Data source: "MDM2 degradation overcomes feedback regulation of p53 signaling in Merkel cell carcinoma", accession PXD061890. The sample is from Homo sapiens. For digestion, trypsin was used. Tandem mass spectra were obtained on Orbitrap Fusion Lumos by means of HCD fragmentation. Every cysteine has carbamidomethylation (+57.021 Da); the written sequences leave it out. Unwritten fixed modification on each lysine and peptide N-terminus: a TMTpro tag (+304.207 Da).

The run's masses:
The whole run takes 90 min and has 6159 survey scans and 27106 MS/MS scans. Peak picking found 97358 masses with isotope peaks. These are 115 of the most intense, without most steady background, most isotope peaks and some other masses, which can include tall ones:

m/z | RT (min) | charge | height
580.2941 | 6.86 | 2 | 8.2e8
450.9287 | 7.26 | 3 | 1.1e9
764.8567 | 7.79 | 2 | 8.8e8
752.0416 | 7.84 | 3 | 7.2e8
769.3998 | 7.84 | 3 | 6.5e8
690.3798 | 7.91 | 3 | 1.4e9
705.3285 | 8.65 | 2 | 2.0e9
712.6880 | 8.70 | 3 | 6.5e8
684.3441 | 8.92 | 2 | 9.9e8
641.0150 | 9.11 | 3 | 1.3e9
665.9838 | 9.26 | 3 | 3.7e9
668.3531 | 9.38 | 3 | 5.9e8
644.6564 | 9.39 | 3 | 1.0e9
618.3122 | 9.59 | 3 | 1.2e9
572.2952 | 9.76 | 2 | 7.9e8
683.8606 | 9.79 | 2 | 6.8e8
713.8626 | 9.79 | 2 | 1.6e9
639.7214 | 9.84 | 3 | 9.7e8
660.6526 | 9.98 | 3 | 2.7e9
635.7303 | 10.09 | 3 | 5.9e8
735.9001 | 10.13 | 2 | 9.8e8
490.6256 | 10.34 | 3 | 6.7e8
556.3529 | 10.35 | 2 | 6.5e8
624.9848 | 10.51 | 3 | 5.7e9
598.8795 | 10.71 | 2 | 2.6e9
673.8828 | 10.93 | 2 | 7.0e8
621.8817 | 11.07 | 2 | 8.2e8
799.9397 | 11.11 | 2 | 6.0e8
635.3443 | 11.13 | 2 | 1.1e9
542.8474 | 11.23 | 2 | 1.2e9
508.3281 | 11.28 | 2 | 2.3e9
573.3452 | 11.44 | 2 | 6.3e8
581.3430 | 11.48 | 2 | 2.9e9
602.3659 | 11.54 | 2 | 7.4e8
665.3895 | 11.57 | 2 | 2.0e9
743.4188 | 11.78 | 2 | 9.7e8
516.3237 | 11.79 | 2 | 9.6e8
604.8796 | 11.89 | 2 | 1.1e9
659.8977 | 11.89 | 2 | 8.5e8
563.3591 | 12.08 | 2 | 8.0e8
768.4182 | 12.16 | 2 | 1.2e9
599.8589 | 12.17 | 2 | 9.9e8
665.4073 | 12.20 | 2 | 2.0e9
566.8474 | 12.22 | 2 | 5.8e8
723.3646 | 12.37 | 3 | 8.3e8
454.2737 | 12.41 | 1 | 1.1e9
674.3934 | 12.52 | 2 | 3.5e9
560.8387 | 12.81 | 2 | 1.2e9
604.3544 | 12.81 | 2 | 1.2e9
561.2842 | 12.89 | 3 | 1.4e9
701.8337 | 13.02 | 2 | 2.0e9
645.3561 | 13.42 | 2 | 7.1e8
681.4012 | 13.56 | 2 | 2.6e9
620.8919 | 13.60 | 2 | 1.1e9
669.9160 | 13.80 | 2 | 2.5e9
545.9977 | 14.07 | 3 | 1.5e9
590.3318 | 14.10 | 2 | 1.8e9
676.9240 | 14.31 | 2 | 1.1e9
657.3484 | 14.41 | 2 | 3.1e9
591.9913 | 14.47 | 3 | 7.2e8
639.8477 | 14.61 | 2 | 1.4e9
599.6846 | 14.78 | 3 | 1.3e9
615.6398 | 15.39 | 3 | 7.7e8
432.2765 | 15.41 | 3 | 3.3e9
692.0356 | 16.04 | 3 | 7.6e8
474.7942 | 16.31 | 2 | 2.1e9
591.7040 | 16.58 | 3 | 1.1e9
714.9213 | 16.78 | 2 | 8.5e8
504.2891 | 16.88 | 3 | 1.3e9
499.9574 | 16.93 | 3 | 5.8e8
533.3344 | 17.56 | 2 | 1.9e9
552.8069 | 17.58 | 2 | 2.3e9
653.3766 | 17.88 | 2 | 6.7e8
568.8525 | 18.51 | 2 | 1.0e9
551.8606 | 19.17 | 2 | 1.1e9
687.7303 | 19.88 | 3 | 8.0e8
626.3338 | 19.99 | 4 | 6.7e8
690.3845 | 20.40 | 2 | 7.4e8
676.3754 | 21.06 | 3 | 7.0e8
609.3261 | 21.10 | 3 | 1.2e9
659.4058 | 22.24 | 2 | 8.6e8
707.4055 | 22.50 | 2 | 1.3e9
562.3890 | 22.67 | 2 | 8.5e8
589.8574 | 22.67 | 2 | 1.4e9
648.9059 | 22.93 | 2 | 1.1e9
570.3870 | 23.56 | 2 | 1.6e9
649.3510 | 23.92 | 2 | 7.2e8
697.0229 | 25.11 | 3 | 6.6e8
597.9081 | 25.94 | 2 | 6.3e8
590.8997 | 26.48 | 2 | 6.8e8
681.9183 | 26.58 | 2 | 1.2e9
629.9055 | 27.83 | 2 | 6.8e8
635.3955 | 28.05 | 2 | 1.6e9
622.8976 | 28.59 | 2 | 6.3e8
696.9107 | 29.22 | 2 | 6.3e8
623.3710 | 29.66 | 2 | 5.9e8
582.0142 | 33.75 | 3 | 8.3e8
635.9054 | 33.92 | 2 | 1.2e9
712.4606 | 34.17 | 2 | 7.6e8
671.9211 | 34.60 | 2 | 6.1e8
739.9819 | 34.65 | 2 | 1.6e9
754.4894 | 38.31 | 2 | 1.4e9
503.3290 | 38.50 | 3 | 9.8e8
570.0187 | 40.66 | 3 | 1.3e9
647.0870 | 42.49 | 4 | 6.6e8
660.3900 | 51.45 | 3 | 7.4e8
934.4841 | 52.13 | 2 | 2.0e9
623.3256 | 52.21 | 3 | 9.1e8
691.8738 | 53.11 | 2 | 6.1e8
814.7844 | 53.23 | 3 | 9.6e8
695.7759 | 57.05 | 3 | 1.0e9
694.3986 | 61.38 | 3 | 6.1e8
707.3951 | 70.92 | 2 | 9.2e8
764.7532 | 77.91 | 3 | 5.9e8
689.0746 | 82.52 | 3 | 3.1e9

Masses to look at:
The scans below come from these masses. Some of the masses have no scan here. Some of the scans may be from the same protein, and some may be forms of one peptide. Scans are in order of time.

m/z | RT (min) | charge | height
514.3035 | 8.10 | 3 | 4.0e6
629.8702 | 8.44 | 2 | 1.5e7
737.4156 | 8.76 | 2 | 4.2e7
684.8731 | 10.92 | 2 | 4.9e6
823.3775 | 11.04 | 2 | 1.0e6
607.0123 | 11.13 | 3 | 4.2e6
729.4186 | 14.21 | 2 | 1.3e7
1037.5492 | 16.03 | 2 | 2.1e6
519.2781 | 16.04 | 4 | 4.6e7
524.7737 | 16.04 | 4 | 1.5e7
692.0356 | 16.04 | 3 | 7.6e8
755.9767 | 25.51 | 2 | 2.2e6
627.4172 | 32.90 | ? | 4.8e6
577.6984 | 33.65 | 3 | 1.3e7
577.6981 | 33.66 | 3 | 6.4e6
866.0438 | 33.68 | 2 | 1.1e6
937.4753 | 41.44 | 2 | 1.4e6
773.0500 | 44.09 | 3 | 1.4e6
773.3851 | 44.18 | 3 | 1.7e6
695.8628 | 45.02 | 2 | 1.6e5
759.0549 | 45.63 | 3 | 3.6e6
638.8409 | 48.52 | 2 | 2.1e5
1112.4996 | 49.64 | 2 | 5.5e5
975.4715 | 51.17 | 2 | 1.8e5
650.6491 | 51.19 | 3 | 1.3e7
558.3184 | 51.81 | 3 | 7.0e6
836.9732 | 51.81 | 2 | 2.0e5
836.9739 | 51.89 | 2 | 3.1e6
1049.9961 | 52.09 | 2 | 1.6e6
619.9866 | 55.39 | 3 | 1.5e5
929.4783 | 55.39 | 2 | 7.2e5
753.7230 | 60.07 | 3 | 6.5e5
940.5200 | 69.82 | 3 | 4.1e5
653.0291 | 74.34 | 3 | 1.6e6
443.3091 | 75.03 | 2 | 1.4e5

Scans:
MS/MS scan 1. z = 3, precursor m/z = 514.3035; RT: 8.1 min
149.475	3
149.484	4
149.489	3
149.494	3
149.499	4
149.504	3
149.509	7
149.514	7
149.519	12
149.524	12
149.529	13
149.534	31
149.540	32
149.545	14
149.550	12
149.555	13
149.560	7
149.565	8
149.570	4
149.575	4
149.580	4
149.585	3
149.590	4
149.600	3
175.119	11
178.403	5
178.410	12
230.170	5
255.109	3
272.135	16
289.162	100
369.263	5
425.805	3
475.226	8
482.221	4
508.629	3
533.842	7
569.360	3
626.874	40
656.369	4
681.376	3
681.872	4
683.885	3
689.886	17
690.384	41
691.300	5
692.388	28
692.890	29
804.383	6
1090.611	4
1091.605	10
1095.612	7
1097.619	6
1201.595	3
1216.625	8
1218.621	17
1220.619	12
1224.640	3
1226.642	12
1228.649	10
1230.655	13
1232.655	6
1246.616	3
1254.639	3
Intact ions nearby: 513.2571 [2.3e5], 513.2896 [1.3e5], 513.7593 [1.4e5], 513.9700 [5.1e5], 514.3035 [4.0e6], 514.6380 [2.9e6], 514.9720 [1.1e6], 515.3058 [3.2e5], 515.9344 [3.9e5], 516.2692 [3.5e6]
Possible peptides:
  KLSEADNR (very high)
From: Translocon-associated protein subunit gamma (SSR3, Q9UNL2)
Fragment annotation:
y1: 175.119
y2-NH3: 272.135
y2: 289.162
b1²⁺: 369.263
b2²⁺: 425.805
y4: 475.226
parent-NH3³⁺: 508.629
b4²⁺: 533.842
b5²⁺: 569.360
b6²⁺: 626.874
y6: 691.300
y7: 804.383

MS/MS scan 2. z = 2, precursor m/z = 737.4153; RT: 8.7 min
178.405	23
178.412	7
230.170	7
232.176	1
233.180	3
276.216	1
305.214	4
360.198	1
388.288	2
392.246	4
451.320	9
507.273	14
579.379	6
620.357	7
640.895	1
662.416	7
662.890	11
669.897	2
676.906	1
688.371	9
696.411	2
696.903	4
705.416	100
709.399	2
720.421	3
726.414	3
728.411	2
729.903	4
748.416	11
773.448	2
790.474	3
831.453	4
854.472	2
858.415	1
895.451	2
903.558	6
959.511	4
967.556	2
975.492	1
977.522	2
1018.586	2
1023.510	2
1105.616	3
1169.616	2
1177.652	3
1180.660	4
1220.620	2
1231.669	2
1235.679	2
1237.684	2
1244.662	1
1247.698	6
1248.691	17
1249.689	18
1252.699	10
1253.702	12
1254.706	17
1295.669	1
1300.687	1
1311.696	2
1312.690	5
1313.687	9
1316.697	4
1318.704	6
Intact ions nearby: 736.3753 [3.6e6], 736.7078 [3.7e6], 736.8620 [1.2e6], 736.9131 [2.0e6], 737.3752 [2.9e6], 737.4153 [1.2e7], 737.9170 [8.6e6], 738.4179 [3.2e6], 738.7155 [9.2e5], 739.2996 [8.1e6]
Possible peptides:
  SDLQM(+15.99)QK (very high)
From: Probable rRNA-processing protein EBP2 (EBNA1BP2, Q99848)
Fragment annotation:
cleaved tag: 305.214
b1: 392.246
y1: 451.320
b2: 507.273
y2: 579.379
b3: 620.357
y3-CH4SO: 662.416
parent-CH4SO²⁺: 705.416
a4: 720.421
y3: 726.414
parent-H2O²⁺: 728.411
b4: 748.416
y4-CH4SO: 790.474
b5-CH4SO: 831.453
y4: 854.472
b5: 895.451
y5-CH4SO: 903.558
b6-CH4SO: 959.511
y5: 967.556
y6-CH4SO: 1018.586
b6: 1023.510

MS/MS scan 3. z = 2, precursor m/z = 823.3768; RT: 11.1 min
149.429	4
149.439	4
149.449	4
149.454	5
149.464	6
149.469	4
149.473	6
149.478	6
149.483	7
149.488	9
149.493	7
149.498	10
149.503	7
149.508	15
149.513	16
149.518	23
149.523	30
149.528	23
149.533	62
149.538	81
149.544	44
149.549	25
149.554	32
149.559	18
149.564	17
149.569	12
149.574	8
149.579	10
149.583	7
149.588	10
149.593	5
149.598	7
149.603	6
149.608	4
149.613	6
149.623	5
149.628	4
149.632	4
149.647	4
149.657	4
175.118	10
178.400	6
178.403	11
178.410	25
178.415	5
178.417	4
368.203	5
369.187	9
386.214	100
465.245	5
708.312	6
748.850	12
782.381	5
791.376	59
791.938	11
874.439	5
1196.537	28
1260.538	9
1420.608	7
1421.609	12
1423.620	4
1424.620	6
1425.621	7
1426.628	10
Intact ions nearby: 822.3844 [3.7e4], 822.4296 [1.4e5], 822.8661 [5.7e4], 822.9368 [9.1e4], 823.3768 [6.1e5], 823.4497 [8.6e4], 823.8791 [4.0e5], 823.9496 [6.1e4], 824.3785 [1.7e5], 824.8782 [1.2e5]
Possible peptides:
  CM(+15.99)CPLYDPNR (high)
From: Gigaxonin (GAN, Q9H2C0)
Fragment annotation:
y1: 175.118
y3-H2O: 368.203
y3-NH3: 369.187
y3: 386.214
b1: 465.245
b3-CH4SO: 708.312
parent-CH4SO²⁺: 791.376
y7: 874.439
b7-CH4SO: 1196.537
b7: 1260.538

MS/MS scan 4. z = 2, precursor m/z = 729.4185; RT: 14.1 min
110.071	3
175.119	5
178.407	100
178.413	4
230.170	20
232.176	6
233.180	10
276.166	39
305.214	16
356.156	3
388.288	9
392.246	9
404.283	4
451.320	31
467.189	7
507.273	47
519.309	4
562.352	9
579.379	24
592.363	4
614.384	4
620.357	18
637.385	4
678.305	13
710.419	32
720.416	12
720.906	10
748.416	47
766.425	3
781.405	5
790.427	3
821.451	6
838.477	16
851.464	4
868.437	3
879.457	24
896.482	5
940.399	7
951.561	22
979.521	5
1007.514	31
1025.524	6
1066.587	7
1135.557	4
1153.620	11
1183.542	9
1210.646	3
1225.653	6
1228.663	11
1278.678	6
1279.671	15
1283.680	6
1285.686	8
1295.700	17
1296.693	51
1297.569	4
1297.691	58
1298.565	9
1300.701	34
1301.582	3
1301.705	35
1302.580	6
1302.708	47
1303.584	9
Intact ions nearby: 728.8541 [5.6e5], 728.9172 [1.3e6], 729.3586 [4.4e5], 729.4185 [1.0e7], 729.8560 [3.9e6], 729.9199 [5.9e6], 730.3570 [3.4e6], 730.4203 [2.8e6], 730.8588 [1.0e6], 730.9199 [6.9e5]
Compared with scan 2, this peptide measures about 15.99 Da lighter. Shared peaks include that scan's b1, b2, b3, b4, y1 and y2. Shifted by that mass: that scan's b5 to 879.457, b6 to 1007.514, y3 to 710.419, y4 to 838.477, y5 to 951.561.
Possible peptides:
  SDLQMQK (very high)
From: Probable rRNA-processing protein EBP2 (EBNA1BP2, Q99848)
Fragment annotation:
cleaved tag: 305.214
b1: 392.246
y1: 451.320
b2: 507.273
y2-NH3: 562.352
y2: 579.379
a3: 592.363
b3: 620.357
y3: 710.419
parent-H2O²⁺: 720.416
parent-NH3²⁺: 720.906
b4: 748.416
y4-NH3: 821.451
y4: 838.477
a5: 851.464
b5: 879.457
y5: 951.561
a6: 979.521
b6: 1007.514
y6: 1066.587
Another precursor seems to contribute: VDFDSAEDTR/2 at m/z 729.86, with y1 175.119, y2 276.166, b2 519.309, y6 678.305, b4 781.405, b5 868.437, y8 940.399, b8 1183.542

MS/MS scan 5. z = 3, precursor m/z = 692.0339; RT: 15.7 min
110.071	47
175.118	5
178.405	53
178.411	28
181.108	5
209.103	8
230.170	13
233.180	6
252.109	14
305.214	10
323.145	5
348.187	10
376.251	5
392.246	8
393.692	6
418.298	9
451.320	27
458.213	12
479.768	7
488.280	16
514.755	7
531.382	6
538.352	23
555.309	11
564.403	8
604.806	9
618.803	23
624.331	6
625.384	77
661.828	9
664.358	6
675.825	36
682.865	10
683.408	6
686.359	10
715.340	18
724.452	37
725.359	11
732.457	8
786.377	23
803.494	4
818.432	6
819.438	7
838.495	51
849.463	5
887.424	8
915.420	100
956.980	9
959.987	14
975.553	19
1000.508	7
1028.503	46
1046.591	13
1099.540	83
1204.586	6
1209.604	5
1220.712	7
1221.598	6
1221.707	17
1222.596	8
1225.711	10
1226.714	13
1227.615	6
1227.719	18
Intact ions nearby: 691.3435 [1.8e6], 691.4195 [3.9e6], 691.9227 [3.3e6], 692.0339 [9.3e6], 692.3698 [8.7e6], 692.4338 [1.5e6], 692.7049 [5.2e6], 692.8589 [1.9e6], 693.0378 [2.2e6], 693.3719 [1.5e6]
Possible peptides:
  SYCAEIAHNVSSK (very high)
From: Large ribosomal subunit protein eL32 (RPL32, P62910)
Fragment annotation:
H immonium: 110.071
int AH-CO: 181.108
int AH: 209.103
int HN: 252.109
cleaved tag: 305.214
int AHN: 323.145
b1: 392.246
y1: 451.320
y6-NH3²⁺: 479.768
y6²⁺: 488.280
y2: 538.352
b2: 555.309
b8²⁺: 618.803
y3: 625.384
b9²⁺: 675.825
parent-NH3³⁺: 686.359
b3: 715.340
y4: 724.452
b10²⁺: 725.359
b4: 786.377
y5: 838.495
a5: 887.424
b5: 915.420
y6: 975.553
a6: 1000.508
b6: 1028.503
y7: 1046.591
b7: 1099.540

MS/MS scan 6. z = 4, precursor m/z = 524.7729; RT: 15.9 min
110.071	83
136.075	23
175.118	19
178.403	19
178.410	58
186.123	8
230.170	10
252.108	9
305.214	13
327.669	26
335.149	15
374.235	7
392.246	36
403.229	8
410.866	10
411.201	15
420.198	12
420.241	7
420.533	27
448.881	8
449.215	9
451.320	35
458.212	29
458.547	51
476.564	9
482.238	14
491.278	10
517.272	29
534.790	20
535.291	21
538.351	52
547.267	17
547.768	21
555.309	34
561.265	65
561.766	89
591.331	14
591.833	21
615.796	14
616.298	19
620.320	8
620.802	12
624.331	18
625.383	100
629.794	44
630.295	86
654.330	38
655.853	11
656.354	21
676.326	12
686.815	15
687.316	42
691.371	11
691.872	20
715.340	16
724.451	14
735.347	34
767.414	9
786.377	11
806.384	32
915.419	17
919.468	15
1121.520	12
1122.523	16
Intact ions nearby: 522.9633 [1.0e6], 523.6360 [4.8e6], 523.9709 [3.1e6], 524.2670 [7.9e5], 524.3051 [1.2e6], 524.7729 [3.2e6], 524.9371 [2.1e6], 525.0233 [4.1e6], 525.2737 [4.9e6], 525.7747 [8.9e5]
Possible peptides: unknown

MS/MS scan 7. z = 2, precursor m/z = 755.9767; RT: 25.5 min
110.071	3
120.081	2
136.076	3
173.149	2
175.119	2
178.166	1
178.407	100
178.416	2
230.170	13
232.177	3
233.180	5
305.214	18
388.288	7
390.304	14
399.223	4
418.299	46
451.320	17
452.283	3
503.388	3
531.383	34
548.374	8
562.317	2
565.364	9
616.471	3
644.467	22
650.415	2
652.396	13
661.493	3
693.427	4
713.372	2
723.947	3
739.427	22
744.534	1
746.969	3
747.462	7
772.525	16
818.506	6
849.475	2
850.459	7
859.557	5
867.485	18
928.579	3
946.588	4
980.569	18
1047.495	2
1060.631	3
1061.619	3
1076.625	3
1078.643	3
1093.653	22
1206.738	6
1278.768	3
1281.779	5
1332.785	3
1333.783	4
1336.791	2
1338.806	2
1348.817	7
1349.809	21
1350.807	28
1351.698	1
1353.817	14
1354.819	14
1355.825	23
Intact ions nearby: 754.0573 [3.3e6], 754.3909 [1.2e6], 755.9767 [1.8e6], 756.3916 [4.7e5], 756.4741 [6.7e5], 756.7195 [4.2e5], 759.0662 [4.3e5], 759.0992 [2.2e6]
Possible peptides:
  IIIQSSNK (very high)
From: DNA endonuclease RBBP8 (RBBP8, Q99708)
Fragment annotation:
cleaved tag: 305.214
a1: 390.304
b1: 418.299
y1: 451.320
a2: 503.388
b2: 531.383
y2: 565.364
a3: 616.471
b3: 644.467
y3: 652.396
y4: 739.427
a4: 744.534
parent-H2O²⁺: 746.969
parent-NH3²⁺: 747.462
b4: 772.525
y5-H2O: 849.475
y5-NH3: 850.459
b5: 859.557
y5: 867.485
b6-H2O: 928.579
b6: 946.588
y6: 980.569
b7: 1060.631
y7-NH3: 1076.625
y7: 1093.653

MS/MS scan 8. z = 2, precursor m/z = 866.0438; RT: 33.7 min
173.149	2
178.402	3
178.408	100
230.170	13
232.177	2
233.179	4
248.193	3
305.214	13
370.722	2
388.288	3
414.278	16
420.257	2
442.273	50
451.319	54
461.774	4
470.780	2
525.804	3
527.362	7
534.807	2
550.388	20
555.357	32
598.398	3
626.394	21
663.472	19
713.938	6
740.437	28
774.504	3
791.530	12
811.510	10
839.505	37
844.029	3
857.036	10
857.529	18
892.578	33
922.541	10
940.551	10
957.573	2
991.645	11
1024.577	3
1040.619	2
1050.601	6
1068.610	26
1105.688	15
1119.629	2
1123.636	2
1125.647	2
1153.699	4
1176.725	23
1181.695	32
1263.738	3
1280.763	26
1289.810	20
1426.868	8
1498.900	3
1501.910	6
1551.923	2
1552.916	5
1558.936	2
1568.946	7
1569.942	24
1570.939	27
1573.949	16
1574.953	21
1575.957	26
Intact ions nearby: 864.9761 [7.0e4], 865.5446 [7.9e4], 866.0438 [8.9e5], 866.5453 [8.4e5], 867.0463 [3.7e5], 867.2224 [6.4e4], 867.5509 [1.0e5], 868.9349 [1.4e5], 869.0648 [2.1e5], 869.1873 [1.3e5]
Possible peptides:
  HLANVTQLVK (very high)
From: Zinc finger protein RFP (TRIM27, P14373)
Fragment annotation:
cleaved tag: 305.214
a1: 414.278
b5²⁺: 420.257
b1: 442.273
y1: 451.319
b6-H2O²⁺: 461.774
b6²⁺: 470.780
b7-H2O²⁺: 525.804
a2: 527.362
b7²⁺: 534.807
y2: 550.388
b2: 555.357
a3: 598.398
b3: 626.394
y3: 663.472
b4: 740.437
y4-NH3: 774.504
y4: 791.530
a5: 811.510
b5: 839.505
parent-H2O²⁺: 857.036
parent-NH3²⁺: 857.529
y5: 892.578
b6-H2O: 922.541
b6: 940.551
y6: 991.645
a7: 1040.619
b7-H2O: 1050.601
b7: 1068.610
y7: 1105.688
a8: 1153.699
y8: 1176.725
b8: 1181.695
b9-NH3: 1263.738
b9: 1280.763
y9: 1289.810

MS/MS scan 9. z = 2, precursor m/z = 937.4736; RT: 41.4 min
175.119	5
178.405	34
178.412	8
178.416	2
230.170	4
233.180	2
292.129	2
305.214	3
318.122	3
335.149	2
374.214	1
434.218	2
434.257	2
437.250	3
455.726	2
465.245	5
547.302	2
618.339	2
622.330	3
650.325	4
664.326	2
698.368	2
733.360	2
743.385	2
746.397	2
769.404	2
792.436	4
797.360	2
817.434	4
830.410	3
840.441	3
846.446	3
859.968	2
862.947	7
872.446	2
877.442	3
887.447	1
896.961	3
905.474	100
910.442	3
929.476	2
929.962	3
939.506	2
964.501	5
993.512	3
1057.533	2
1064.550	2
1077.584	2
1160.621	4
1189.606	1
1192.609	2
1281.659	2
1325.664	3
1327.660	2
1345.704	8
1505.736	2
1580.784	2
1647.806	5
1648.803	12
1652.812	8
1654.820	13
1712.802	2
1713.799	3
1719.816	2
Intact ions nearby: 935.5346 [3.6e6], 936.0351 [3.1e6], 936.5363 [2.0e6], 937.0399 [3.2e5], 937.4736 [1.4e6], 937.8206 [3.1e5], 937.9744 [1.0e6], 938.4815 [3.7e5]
Possible peptides:
  CGQM(+15.99)IFAQALVCR (very high)
From: Cysteine protease ATG4B (ATG4B, Q9Y4P1)
Fragment annotation:
y1: 175.119
cleaved tag: 305.214
y2-NH3: 318.122
y2: 335.149
y3: 434.218
a1: 437.250
b1: 465.245
y4: 547.302
y5: 618.339
a3: 622.330
b3: 650.325
b4-CH4SO: 733.360
y6: 746.397
b4: 797.360
y7: 817.434
b5-CH4SO: 846.446
parent-CH4SO²⁺: 905.474
b5: 910.442
y8: 964.501
b6-CH4SO: 993.512
b7-CH4SO: 1064.550
y9: 1077.584
y10-CH4SO: 1160.621
b8-CH4SO: 1192.609
y12-CH4SO: 1345.704

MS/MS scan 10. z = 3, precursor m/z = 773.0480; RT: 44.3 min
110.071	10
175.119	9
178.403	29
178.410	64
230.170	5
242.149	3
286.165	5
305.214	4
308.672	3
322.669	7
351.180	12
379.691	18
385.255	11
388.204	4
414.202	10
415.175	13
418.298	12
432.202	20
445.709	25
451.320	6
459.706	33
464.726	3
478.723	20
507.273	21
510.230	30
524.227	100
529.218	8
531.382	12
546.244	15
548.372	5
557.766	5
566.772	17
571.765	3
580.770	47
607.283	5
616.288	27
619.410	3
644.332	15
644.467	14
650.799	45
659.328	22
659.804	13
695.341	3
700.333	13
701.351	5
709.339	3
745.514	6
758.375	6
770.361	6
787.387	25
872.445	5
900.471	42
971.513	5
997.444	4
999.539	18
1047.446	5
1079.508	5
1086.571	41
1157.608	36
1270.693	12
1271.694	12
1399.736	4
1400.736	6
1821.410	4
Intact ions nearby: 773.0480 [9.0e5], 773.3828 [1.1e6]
Possible peptides:
  SDHGGCELASVLQLNPCR (very high)
From: DNA endonuclease RBBP8 (RBBP8, Q99708)
Fragment annotation:
H immonium: 110.071
y1: 175.119
int LQ: 242.149
cleaved tag: 305.214
b3²⁺: 322.669
b4²⁺: 351.180
b5²⁺: 379.691
y3-NH3: 415.175
y3: 432.202
b6²⁺: 459.706
b2: 507.273
b7²⁺: 524.227
y4-NH3: 529.218
y4: 546.244
b8-H2O²⁺: 571.765
b8²⁺: 580.770
b9-H2O²⁺: 607.283
b9²⁺: 616.288
b3: 644.332
b10-H2O²⁺: 650.799
y5: 659.328
b10²⁺: 659.804
b11-H2O²⁺: 700.333
b4: 701.351
b11²⁺: 709.339
b5: 758.375
y6-NH3: 770.361
y6: 787.387
y7: 900.471
y8: 999.539
b7: 1047.446
y9: 1086.571
y10: 1157.608
y11: 1270.693
y11 13C: 1271.694
y12: 1399.736
y12 13C: 1400.736

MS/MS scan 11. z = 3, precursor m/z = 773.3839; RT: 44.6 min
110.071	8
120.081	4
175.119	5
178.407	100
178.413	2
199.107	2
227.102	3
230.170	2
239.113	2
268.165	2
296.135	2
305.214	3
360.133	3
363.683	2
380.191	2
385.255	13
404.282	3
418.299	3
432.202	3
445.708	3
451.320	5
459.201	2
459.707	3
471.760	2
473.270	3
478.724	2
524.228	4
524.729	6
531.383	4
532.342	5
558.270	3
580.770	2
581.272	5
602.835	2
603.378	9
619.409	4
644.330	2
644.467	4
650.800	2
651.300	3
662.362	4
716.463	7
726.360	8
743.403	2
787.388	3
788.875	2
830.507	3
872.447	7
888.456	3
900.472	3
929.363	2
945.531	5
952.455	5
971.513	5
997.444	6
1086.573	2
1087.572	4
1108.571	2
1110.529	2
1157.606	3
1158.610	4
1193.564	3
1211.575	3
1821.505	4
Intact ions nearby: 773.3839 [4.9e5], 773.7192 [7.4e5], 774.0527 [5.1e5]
Possible peptides:
  SDHGGCELASVLQLNPCR via the M+1 peak (high)
From: DNA endonuclease RBBP8 (RBBP8, Q99708)
Fragment annotation:
H immonium: 110.071
y1: 175.119
cleaved tag: 305.214
y3: 432.202
b6²⁺: 459.707
b7²⁺: 524.228
b7²⁺ 13C: 524.729
b8²⁺: 580.770
b8²⁺ 13C: 581.272
b3: 644.330
b10-H2O²⁺: 650.800
b10-H2O²⁺ 13C: 651.300
y6: 787.388
y7: 900.472
y9: 1086.573
y9 13C: 1087.572
y10: 1157.606
y10 13C: 1158.610

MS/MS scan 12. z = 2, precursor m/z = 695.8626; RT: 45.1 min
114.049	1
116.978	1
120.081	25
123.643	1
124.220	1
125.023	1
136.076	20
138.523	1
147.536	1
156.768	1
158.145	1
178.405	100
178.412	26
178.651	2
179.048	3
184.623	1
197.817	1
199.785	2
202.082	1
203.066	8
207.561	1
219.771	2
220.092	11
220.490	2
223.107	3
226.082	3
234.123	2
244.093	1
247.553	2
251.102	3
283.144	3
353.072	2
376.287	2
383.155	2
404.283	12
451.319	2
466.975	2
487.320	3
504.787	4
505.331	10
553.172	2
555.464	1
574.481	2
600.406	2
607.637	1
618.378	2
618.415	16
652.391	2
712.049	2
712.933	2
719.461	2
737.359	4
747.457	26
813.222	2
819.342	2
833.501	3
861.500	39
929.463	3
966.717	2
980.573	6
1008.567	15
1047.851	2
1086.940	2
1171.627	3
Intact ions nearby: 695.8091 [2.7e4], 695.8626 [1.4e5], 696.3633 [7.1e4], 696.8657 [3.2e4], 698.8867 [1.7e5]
Possible peptides:
  VTLENFYSN (very high)
From: Serine/threonine-protein kinase 38 (STK38, Q15208)
Fragment annotation:
F immonium: 120.081
Y immonium: 136.076
y2-H2O: 202.082
y2-NH3: 203.066
y2: 220.092
int YS-CO: 223.107
int EN-H2O: 226.082
int EN: 244.093
int YS: 251.102
a1: 376.287
y3: 383.155
b1: 404.283
b2-H2O: 487.320
b2: 505.331
b3-H2O: 600.406
b3: 618.415
a4: 719.461
b4: 747.457
a5: 833.501
b5: 861.500
a6: 980.573
b6: 1008.567
b7: 1171.627

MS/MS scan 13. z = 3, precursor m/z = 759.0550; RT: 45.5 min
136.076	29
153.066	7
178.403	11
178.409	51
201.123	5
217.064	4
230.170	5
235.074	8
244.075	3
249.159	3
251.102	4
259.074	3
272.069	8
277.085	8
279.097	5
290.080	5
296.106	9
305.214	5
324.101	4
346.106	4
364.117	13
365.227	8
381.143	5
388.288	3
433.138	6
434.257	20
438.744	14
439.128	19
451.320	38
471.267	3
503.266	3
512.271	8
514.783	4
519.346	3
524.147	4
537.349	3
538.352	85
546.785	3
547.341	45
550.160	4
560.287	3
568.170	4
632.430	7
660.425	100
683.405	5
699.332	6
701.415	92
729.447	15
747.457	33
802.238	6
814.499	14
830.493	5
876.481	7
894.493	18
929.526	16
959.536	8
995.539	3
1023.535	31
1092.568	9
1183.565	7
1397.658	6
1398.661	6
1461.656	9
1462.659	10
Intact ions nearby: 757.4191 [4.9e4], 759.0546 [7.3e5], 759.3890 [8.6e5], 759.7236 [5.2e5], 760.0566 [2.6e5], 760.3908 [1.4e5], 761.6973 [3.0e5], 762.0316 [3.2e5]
Possible peptides:
  ELISM(+15.99)ECYDIYSK (very high)
From: Gigaxonin (GAN, Q9H2C0)
Fragment annotation:
Y immonium: 136.076
int IS: 201.123
int SM(+15.99)-H2O: 217.064
int SM(+15.99): 235.074
int YS: 251.102
int M(+15.99)E-H2O: 259.074
int EC-H2O: 272.069
int M(+15.99)E: 277.085
int YD: 279.097
int EC: 290.080
int CY-CO: 296.106
cleaved tag: 305.214
int CY: 324.101
int SM(+15.99)E-H2O: 346.106
int SM(+15.99)E: 364.117
b1: 434.257
int CYD: 439.128
y1: 451.320
a2: 519.346
int SM(+15.99)EC: 524.147
y2: 538.352
b2: 547.341
int ECYD: 568.170
a3: 632.430
b3: 660.425
y3-H2O: 683.405
y3: 701.415
b4-H2O: 729.447
b4: 747.457
y4: 814.499
b5-CH4SO: 830.493
b5-H2O: 876.481
b5: 894.493
y5: 929.526
b6-CH4SO: 959.536
a6: 995.539
b6: 1023.535
b7: 1183.565
b9-CH4SO: 1397.658
b9-CH4SO 13C: 1398.661
b9: 1461.656
b9 13C: 1462.659

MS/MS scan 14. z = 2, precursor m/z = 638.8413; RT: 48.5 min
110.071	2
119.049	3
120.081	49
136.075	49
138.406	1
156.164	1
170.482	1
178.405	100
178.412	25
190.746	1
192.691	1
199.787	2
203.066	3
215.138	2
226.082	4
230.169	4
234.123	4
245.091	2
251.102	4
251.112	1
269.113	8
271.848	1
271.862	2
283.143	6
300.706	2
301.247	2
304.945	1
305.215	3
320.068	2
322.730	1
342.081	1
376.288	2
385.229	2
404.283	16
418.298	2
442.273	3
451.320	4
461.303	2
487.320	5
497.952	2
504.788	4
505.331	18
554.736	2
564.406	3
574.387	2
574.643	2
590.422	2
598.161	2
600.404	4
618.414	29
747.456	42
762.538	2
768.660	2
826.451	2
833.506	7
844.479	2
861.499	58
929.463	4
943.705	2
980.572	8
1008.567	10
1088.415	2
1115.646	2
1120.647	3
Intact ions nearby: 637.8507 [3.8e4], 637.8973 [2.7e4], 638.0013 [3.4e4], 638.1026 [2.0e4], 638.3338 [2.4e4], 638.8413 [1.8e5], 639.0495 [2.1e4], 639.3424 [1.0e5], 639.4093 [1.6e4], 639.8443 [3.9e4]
Against scan 12, the neutral mass is about 114.04 Da lighter. Shared peaks include that scan's b1, b2, b3, b4, b5 and b6. Moved by the same mass: scan 12's y3 to 269.113 (y2 here).
Possible peptides:
  VTLENFYS (very high)
From: Serine/threonine-protein kinase 38 (STK38, Q15208)
Fragment annotation:
F immonium: 120.081
Y immonium: 136.075
int TL: 215.138
y2-H2O: 251.102
y2: 269.113
cleaved tag: 305.215
a1: 376.288
b1: 404.283
b2-H2O: 487.320
b2: 505.331
a3: 590.422
b3-H2O: 600.404
b3: 618.414
b4: 747.456
a5: 833.506
b5-NH3: 844.479
b5: 861.499
a6: 980.572
b6: 1008.567

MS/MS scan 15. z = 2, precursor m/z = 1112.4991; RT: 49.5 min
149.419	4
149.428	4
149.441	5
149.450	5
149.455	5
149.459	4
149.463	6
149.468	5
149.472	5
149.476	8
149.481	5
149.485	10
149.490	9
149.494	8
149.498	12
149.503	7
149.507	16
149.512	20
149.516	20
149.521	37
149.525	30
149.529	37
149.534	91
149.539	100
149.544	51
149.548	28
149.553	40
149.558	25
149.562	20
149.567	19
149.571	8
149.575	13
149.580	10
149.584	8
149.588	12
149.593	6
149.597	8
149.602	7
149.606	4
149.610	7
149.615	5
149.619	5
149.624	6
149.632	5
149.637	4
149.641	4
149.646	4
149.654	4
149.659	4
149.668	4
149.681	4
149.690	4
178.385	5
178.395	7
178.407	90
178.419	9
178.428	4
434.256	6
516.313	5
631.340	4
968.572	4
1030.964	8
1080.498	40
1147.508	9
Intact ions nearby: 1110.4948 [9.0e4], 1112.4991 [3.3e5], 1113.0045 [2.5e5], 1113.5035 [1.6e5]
Possible peptides:
  EFSFM(+15.99)DEEEEDEIRV (high)
From: Cdc42 effector protein 4 (CDC42EP4, Q9H3Q1)
Fragment annotation:
b1: 434.256
y4: 516.313
y5: 631.340
parent-CH4SO²⁺: 1080.498
y9: 1147.508

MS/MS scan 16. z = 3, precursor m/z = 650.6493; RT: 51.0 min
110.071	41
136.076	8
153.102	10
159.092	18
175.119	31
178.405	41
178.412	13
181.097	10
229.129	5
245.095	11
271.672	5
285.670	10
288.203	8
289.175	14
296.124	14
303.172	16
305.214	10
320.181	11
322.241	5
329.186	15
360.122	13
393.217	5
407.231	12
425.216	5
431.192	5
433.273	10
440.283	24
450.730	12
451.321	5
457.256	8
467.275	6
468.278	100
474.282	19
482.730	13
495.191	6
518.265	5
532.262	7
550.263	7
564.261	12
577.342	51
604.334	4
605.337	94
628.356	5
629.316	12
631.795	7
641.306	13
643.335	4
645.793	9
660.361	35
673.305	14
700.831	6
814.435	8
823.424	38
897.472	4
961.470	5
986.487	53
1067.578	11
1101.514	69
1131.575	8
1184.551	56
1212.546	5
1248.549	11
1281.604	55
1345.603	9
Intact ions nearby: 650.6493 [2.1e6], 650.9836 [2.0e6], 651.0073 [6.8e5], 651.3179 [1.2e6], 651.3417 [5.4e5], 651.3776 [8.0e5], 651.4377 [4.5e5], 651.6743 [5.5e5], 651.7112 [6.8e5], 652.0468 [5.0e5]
Possible peptides:
  YHPM(+15.99)DYYWWLR (very high)
From: D-beta-hydroxybutyrate dehydrogenase, mitochondrial (BDH1, Q02338)
Fragment annotation:
H immonium: 110.071
Y immonium: 136.076
W immonium: 159.092
y1: 175.119
y3-NH3²⁺: 229.129
int PM(+15.99): 245.095
y2: 288.203
b2²⁺: 303.172
cleaved tag: 305.214
int PM(+15.99)D: 360.122
b4²⁺: 425.216
a1: 440.283
y3-NH3: 457.256
b1: 468.278
y3: 474.282
b5²⁺: 482.730
b6²⁺: 564.261
a2: 577.342
b2: 605.337
parent-CH4SO³⁺: 629.316
y9-CH4SO²⁺: 641.306
y4-NH3: 643.335
b7²⁺: 645.793
y4: 660.361
y9²⁺: 673.305
y5: 823.424
y6: 986.487
y7: 1101.514
y8-CH4SO: 1184.551
y8: 1248.549
y9-CH4SO: 1281.604
y9: 1345.603

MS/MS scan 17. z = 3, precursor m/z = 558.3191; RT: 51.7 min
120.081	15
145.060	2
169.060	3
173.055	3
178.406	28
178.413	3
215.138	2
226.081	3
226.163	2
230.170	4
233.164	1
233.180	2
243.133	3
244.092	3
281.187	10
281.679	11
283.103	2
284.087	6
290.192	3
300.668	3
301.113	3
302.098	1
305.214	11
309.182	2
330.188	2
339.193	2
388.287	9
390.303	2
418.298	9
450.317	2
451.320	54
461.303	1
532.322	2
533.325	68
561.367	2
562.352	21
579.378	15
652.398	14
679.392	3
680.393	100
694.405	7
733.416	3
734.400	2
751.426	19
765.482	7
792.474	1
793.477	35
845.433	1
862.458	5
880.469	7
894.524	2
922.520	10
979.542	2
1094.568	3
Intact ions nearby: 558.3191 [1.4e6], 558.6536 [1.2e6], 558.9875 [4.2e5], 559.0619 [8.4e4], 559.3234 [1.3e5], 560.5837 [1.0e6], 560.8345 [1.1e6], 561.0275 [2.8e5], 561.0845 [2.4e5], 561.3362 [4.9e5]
Possible peptides:
  LDFLEGDQK (very high)
From: Probable rRNA-processing protein EBP2 (EBNA1BP2, Q99848)
Fragment annotation:
F immonium: 120.081
int GD-CO: 145.060
int GD: 173.055
int LE-CO: 215.138
y1²⁺: 226.163
int LE: 243.133
int DQ: 244.092
y2-NH3²⁺: 281.679
int EGD-H2O: 284.087
y2²⁺: 290.192
int GDQ: 301.113
int EGD: 302.098
cleaved tag: 305.214
y3-NH3²⁺: 339.193
a1: 390.303
b1: 418.298
y1: 451.320
b2: 533.325
y2-H2O: 561.367
y2-NH3: 562.352
y2: 579.378
a3: 652.398
b3: 680.393
y3: 694.405
y4-H2O: 733.416
y4-NH3: 734.400
y4: 751.426
a4: 765.482
b4: 793.477
y5-H2O: 862.458
y5: 880.469
a5: 894.524
b5: 922.520
b6: 979.542
b7: 1094.568

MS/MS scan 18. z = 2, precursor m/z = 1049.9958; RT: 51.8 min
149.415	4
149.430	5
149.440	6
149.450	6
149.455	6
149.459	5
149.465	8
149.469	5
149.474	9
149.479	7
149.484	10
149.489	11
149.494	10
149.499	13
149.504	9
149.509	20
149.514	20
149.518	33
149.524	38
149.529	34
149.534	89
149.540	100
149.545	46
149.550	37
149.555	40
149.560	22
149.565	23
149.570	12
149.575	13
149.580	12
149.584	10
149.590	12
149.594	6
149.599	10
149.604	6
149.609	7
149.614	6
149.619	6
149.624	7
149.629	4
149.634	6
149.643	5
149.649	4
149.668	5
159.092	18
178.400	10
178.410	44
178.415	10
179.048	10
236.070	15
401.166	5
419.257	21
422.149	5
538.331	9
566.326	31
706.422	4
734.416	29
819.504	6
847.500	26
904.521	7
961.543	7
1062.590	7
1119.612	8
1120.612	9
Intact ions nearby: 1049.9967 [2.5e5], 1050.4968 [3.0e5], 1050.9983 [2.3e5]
Possible peptides:
  NFPAIGGTGPTSDTGWGC (very high)
From: Cysteine protease ATG4B (ATG4B, Q9Y4P1)
Fragment annotation:
W immonium: 159.092
y1: 179.048
y2: 236.070
b1: 419.257
y3: 422.149
a2: 538.331
b2: 566.326
a4: 706.422
b4: 734.416
a5: 819.504
b5: 847.500
b6: 904.521
b7: 961.543
b8: 1062.590
b9: 1119.612
b9 13C: 1120.612

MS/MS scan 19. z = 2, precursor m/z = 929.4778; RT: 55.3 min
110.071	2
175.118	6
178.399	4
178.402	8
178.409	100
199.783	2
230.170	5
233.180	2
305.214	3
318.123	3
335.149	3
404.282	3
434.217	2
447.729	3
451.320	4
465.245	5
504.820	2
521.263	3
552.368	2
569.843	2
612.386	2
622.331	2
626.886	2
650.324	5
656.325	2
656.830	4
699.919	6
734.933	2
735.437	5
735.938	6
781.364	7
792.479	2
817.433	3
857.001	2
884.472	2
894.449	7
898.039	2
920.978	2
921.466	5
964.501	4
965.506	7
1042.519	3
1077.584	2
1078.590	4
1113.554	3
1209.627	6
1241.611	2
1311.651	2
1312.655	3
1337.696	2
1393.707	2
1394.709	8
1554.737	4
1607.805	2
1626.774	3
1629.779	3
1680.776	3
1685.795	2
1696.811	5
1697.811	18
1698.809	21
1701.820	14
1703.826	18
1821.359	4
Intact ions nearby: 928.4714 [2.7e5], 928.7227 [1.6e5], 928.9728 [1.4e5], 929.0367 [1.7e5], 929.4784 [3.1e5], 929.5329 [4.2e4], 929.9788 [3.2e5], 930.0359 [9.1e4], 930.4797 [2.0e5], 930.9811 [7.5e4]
Relative to scan 9, the neutral mass is about 15.99 Da lighter. Recurring here: scan 9's b1, b3, y1, y2, y3, y7, y8 and y9. Moved by the same mass: that scan's b4 to 781.364, b5 to 894.449.
Possible peptides:
  CGQMIFAQALVCR (high)
From: Cysteine protease ATG4B (ATG4B, Q9Y4P1)
Fragment annotation:
y1: 175.118
cleaved tag: 305.214
y2-NH3: 318.123
y2: 335.149
y3: 434.217
b1: 465.245
a3: 622.331
b3: 650.324
b4: 781.364
y7: 817.433
b5: 894.449
y8: 964.501
y9: 1077.584
b9: 1311.651
b9 13C: 1312.655
y12: 1393.707

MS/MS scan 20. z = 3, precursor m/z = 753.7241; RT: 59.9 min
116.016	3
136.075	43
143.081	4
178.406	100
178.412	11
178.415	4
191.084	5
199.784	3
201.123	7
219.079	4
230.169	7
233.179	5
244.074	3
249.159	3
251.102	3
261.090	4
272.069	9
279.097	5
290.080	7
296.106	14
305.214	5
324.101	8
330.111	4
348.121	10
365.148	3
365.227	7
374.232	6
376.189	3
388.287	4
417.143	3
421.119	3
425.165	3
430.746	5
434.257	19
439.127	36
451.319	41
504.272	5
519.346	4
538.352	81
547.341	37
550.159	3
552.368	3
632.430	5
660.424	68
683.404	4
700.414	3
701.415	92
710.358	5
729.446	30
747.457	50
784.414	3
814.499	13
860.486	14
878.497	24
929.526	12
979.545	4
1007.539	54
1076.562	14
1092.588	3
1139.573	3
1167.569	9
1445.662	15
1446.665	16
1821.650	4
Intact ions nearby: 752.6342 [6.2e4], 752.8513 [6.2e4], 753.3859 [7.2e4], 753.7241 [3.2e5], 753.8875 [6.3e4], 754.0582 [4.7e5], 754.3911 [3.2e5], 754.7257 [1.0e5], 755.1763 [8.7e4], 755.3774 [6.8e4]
Against scan 13, the neutral mass is about 15.99 Da lighter. Recurring here: that scan's b2, b3, b4, y1, y2, y3, y4 and y5. Shifted by that mass: scan 13's b5 to 878.497, b6 to 1007.539, b7 to 1167.569, b9 to 1445.662.
Possible peptides:
  ELISMECYDIYSK (very high)
From: Gigaxonin (GAN, Q9H2C0)
Fragment annotation:
Y immonium: 136.075
int SM-CO: 191.084
int IS: 201.123
int SM: 219.079
int YS: 251.102
int ME: 261.090
int EC-H2O: 272.069
int YD: 279.097
int EC: 290.080
int CY-CO: 296.106
cleaved tag: 305.214
int CY: 324.101
int SME-H2O: 330.111
int SME: 348.121
int MEC: 421.119
b1: 434.257
int CYD: 439.127
y1: 451.319
a2: 519.346
y2: 538.352
b2: 547.341
a3: 632.430
b3: 660.424
y3-H2O: 683.404
y3: 701.415
b4-H2O: 729.446
b4: 747.457
y4: 814.499
b5-H2O: 860.486
b5: 878.497
y5: 929.526
a6: 979.545
b6: 1007.539
y6: 1092.588
a7: 1139.573
b7: 1167.569
b9: 1445.662
b9 13C: 1446.665

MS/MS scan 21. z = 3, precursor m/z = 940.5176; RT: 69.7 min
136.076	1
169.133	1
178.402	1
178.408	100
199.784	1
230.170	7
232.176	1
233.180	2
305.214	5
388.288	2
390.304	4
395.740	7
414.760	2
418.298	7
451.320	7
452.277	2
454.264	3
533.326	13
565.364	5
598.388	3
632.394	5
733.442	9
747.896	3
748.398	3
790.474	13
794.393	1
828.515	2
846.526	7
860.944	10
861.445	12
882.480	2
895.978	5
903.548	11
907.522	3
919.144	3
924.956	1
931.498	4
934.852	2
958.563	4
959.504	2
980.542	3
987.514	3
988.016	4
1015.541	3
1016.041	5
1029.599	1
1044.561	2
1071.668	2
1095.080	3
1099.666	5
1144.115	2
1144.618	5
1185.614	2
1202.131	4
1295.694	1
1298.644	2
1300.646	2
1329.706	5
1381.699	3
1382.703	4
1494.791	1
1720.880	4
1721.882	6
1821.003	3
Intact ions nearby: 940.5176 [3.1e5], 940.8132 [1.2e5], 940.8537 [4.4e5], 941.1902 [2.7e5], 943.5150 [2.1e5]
Possible peptides:
  LDVTLGPVPEIGGSEAPAPQNK + a sodium ion in place of a proton (+21.982 Da) (site open) (high)
From: Probable rRNA-processing protein EBP2 (EBNA1BP2, Q99848)
Fragment annotation:
cleaved tag: 305.214
a1: 390.304
y4²⁺: 395.740
b1: 418.298
y1: 451.320
b2: 533.326
y2: 565.364
b3: 632.394
b4: 733.442
y12²⁺: 747.896
y12²⁺ 13C: 748.398
y4: 790.474
b5-H2O: 828.515
b5: 846.526
y14²⁺: 860.944
y14²⁺ 13C: 861.445
b6: 903.548
parent-NH3³⁺: 934.852
y6: 958.563
y17²⁺: 987.514
y17²⁺ 13C: 988.016
y7: 1029.599
a8: 1071.668
b8: 1099.666
y20²⁺: 1144.115
y11: 1381.699
y11 13C: 1382.703
y12: 1494.791
y14: 1720.880
y14 13C: 1721.882

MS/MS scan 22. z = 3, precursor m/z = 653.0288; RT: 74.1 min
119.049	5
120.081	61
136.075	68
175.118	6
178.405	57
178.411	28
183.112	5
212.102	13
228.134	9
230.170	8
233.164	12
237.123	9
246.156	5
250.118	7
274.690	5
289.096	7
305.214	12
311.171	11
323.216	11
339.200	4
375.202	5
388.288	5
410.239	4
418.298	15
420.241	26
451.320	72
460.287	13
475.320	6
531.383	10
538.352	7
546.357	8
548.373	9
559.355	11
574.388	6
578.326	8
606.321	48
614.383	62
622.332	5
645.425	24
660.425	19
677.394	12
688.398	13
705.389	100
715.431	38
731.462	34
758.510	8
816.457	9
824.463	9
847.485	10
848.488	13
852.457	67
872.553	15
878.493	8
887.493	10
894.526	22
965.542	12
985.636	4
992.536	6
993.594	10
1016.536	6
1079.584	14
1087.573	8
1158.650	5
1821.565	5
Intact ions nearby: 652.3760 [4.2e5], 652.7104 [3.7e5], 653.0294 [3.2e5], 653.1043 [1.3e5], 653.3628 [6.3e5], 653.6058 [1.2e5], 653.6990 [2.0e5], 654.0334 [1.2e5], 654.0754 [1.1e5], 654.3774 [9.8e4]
Possible peptides:
  DWVFLNYTYK (moderate)
  DWVFINYTYK (very low)
These differ only by I and L, which have the same mass.
From: Serine/threonine-protein kinase 38 (STK38, Q15208) (or a close relative)
Fragment annotation for the leading candidate:
F immonium: 120.081
Y immonium: 136.075
int LN: 228.134
cleaved tag: 305.214
int FLN: 375.202
b1: 420.241
y1: 451.320
a2: 578.326
b2: 606.321
y2: 614.383
a3: 677.394
b3: 705.389
y3: 715.431
a4: 824.463
b4: 852.457
y4: 878.493
b5: 965.542
y5: 992.536
b6: 1079.584

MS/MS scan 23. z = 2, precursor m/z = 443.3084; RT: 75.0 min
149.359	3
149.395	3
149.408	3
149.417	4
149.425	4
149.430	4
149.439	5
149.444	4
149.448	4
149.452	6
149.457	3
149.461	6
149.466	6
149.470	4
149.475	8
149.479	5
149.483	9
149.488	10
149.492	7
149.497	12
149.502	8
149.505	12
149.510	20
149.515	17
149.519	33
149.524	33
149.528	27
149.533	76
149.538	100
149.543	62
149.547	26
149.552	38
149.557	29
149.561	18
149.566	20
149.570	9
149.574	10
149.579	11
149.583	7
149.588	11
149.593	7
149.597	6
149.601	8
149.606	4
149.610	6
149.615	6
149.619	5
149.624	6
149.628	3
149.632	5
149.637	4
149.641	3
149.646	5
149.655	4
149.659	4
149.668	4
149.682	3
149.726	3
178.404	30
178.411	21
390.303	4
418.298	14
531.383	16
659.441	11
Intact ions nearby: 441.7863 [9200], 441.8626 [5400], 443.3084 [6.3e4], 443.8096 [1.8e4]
Possible peptides: no reliable match

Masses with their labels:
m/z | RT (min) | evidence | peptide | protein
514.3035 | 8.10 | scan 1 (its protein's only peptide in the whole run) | KLSEADNR | SSR3 (rests on one peptide)
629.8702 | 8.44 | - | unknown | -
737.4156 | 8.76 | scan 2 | SDLQM(+15.99)QK | EBNA1BP2
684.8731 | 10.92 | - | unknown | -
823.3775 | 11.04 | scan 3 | CM(+15.99)CPLYDPNR | GAN
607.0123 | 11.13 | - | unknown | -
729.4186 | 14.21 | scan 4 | SDLQMQK | EBNA1BP2
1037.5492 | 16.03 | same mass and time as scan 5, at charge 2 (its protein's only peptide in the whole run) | SYCAEIAHNVSSK | RPL32 (rests on one peptide)
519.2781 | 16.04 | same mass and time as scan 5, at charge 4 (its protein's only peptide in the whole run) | SYCAEIAHNVSSK | RPL32 (rests on one peptide)
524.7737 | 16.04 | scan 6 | unknown | -
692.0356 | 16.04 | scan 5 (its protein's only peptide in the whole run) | SYCAEIAHNVSSK | RPL32 (rests on one peptide)
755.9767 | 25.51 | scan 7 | IIIQSSNK | RBBP8
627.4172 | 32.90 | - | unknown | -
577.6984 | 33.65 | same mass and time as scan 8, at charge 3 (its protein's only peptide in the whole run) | HLANVTQLVK | TRIM27 (rests on one peptide)
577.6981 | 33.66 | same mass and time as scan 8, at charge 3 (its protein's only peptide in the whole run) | HLANVTQLVK | TRIM27 (rests on one peptide)
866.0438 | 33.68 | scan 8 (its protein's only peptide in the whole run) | HLANVTQLVK | TRIM27 (rests on one peptide)
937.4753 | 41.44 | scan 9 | CGQM(+15.99)IFAQALVCR | ATG4B
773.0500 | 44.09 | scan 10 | SDHGGCELASVLQLNPCR | RBBP8
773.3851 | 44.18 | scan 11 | SDHGGCELASVLQLNPCR via the M+1 peak | RBBP8
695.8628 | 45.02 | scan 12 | VTLENFYSN | STK38
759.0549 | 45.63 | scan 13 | ELISM(+15.99)ECYDIYSK | GAN
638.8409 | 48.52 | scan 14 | VTLENFYS | STK38
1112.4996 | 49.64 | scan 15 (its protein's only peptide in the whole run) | EFSFM(+15.99)DEEEEDEIRV | CDC42EP4 (rests on one peptide)
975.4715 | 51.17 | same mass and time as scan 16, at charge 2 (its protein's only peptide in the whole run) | YHPM(+15.99)DYYWWLR | BDH1 (rests on one peptide)
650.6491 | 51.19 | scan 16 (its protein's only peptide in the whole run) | YHPM(+15.99)DYYWWLR | BDH1 (rests on one peptide)
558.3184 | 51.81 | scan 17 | LDFLEGDQK | EBNA1BP2
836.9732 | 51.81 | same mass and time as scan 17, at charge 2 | LDFLEGDQK | EBNA1BP2
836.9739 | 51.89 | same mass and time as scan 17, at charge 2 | LDFLEGDQK | EBNA1BP2
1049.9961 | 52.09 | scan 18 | NFPAIGGTGPTSDTGWGC | ATG4B
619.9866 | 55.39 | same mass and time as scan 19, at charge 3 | CGQMIFAQALVCR | ATG4B
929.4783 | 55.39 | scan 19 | CGQMIFAQALVCR | ATG4B
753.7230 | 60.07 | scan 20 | ELISMECYDIYSK | GAN
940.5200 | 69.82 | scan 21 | LDVTLGPVPEIGGSEAPAPQNK, carrying a sodium ion in place of a proton (+21.982 Da) at an undetermined site | EBNA1BP2
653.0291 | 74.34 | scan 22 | DWVFLNYTYK (I or L uncertain) | STK38 (or a close relative)
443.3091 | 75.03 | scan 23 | unknown | -

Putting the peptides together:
- Scans 2, 4, 17 and 21: 3 peptides of Probable rRNA-processing protein EBP2 (EBNA1BP2, Q99848). These scans cover residues 70-91, 143-149 and 210-218 of its 306 residues.
- Scans 3, 13 and 20: 2 peptides of Gigaxonin (GAN, Q9H2C0). These scans cover residues 294-303 and 387-399 of its 597 residues.
- Scans 7, 10 and 11: 2 peptides of DNA endonuclease RBBP8 (RBBP8, Q99708). These scans cover residues 397-404 and 618-635 of its 897 residues.
- Scans 9, 18 and 19: 2 peptides of Cysteine protease ATG4B (ATG4B, Q9Y4P1). These scans cover residues 57-74 and 78-90 of its 393 residues.
- Scans 12, 14 and 22: 3 peptides of Serine/threonine-protein kinase 38 (STK38, Q15208). These scans cover residues 25-33 and 437-446 of its 465 residues. 1 of the peptides could also come from a close relative.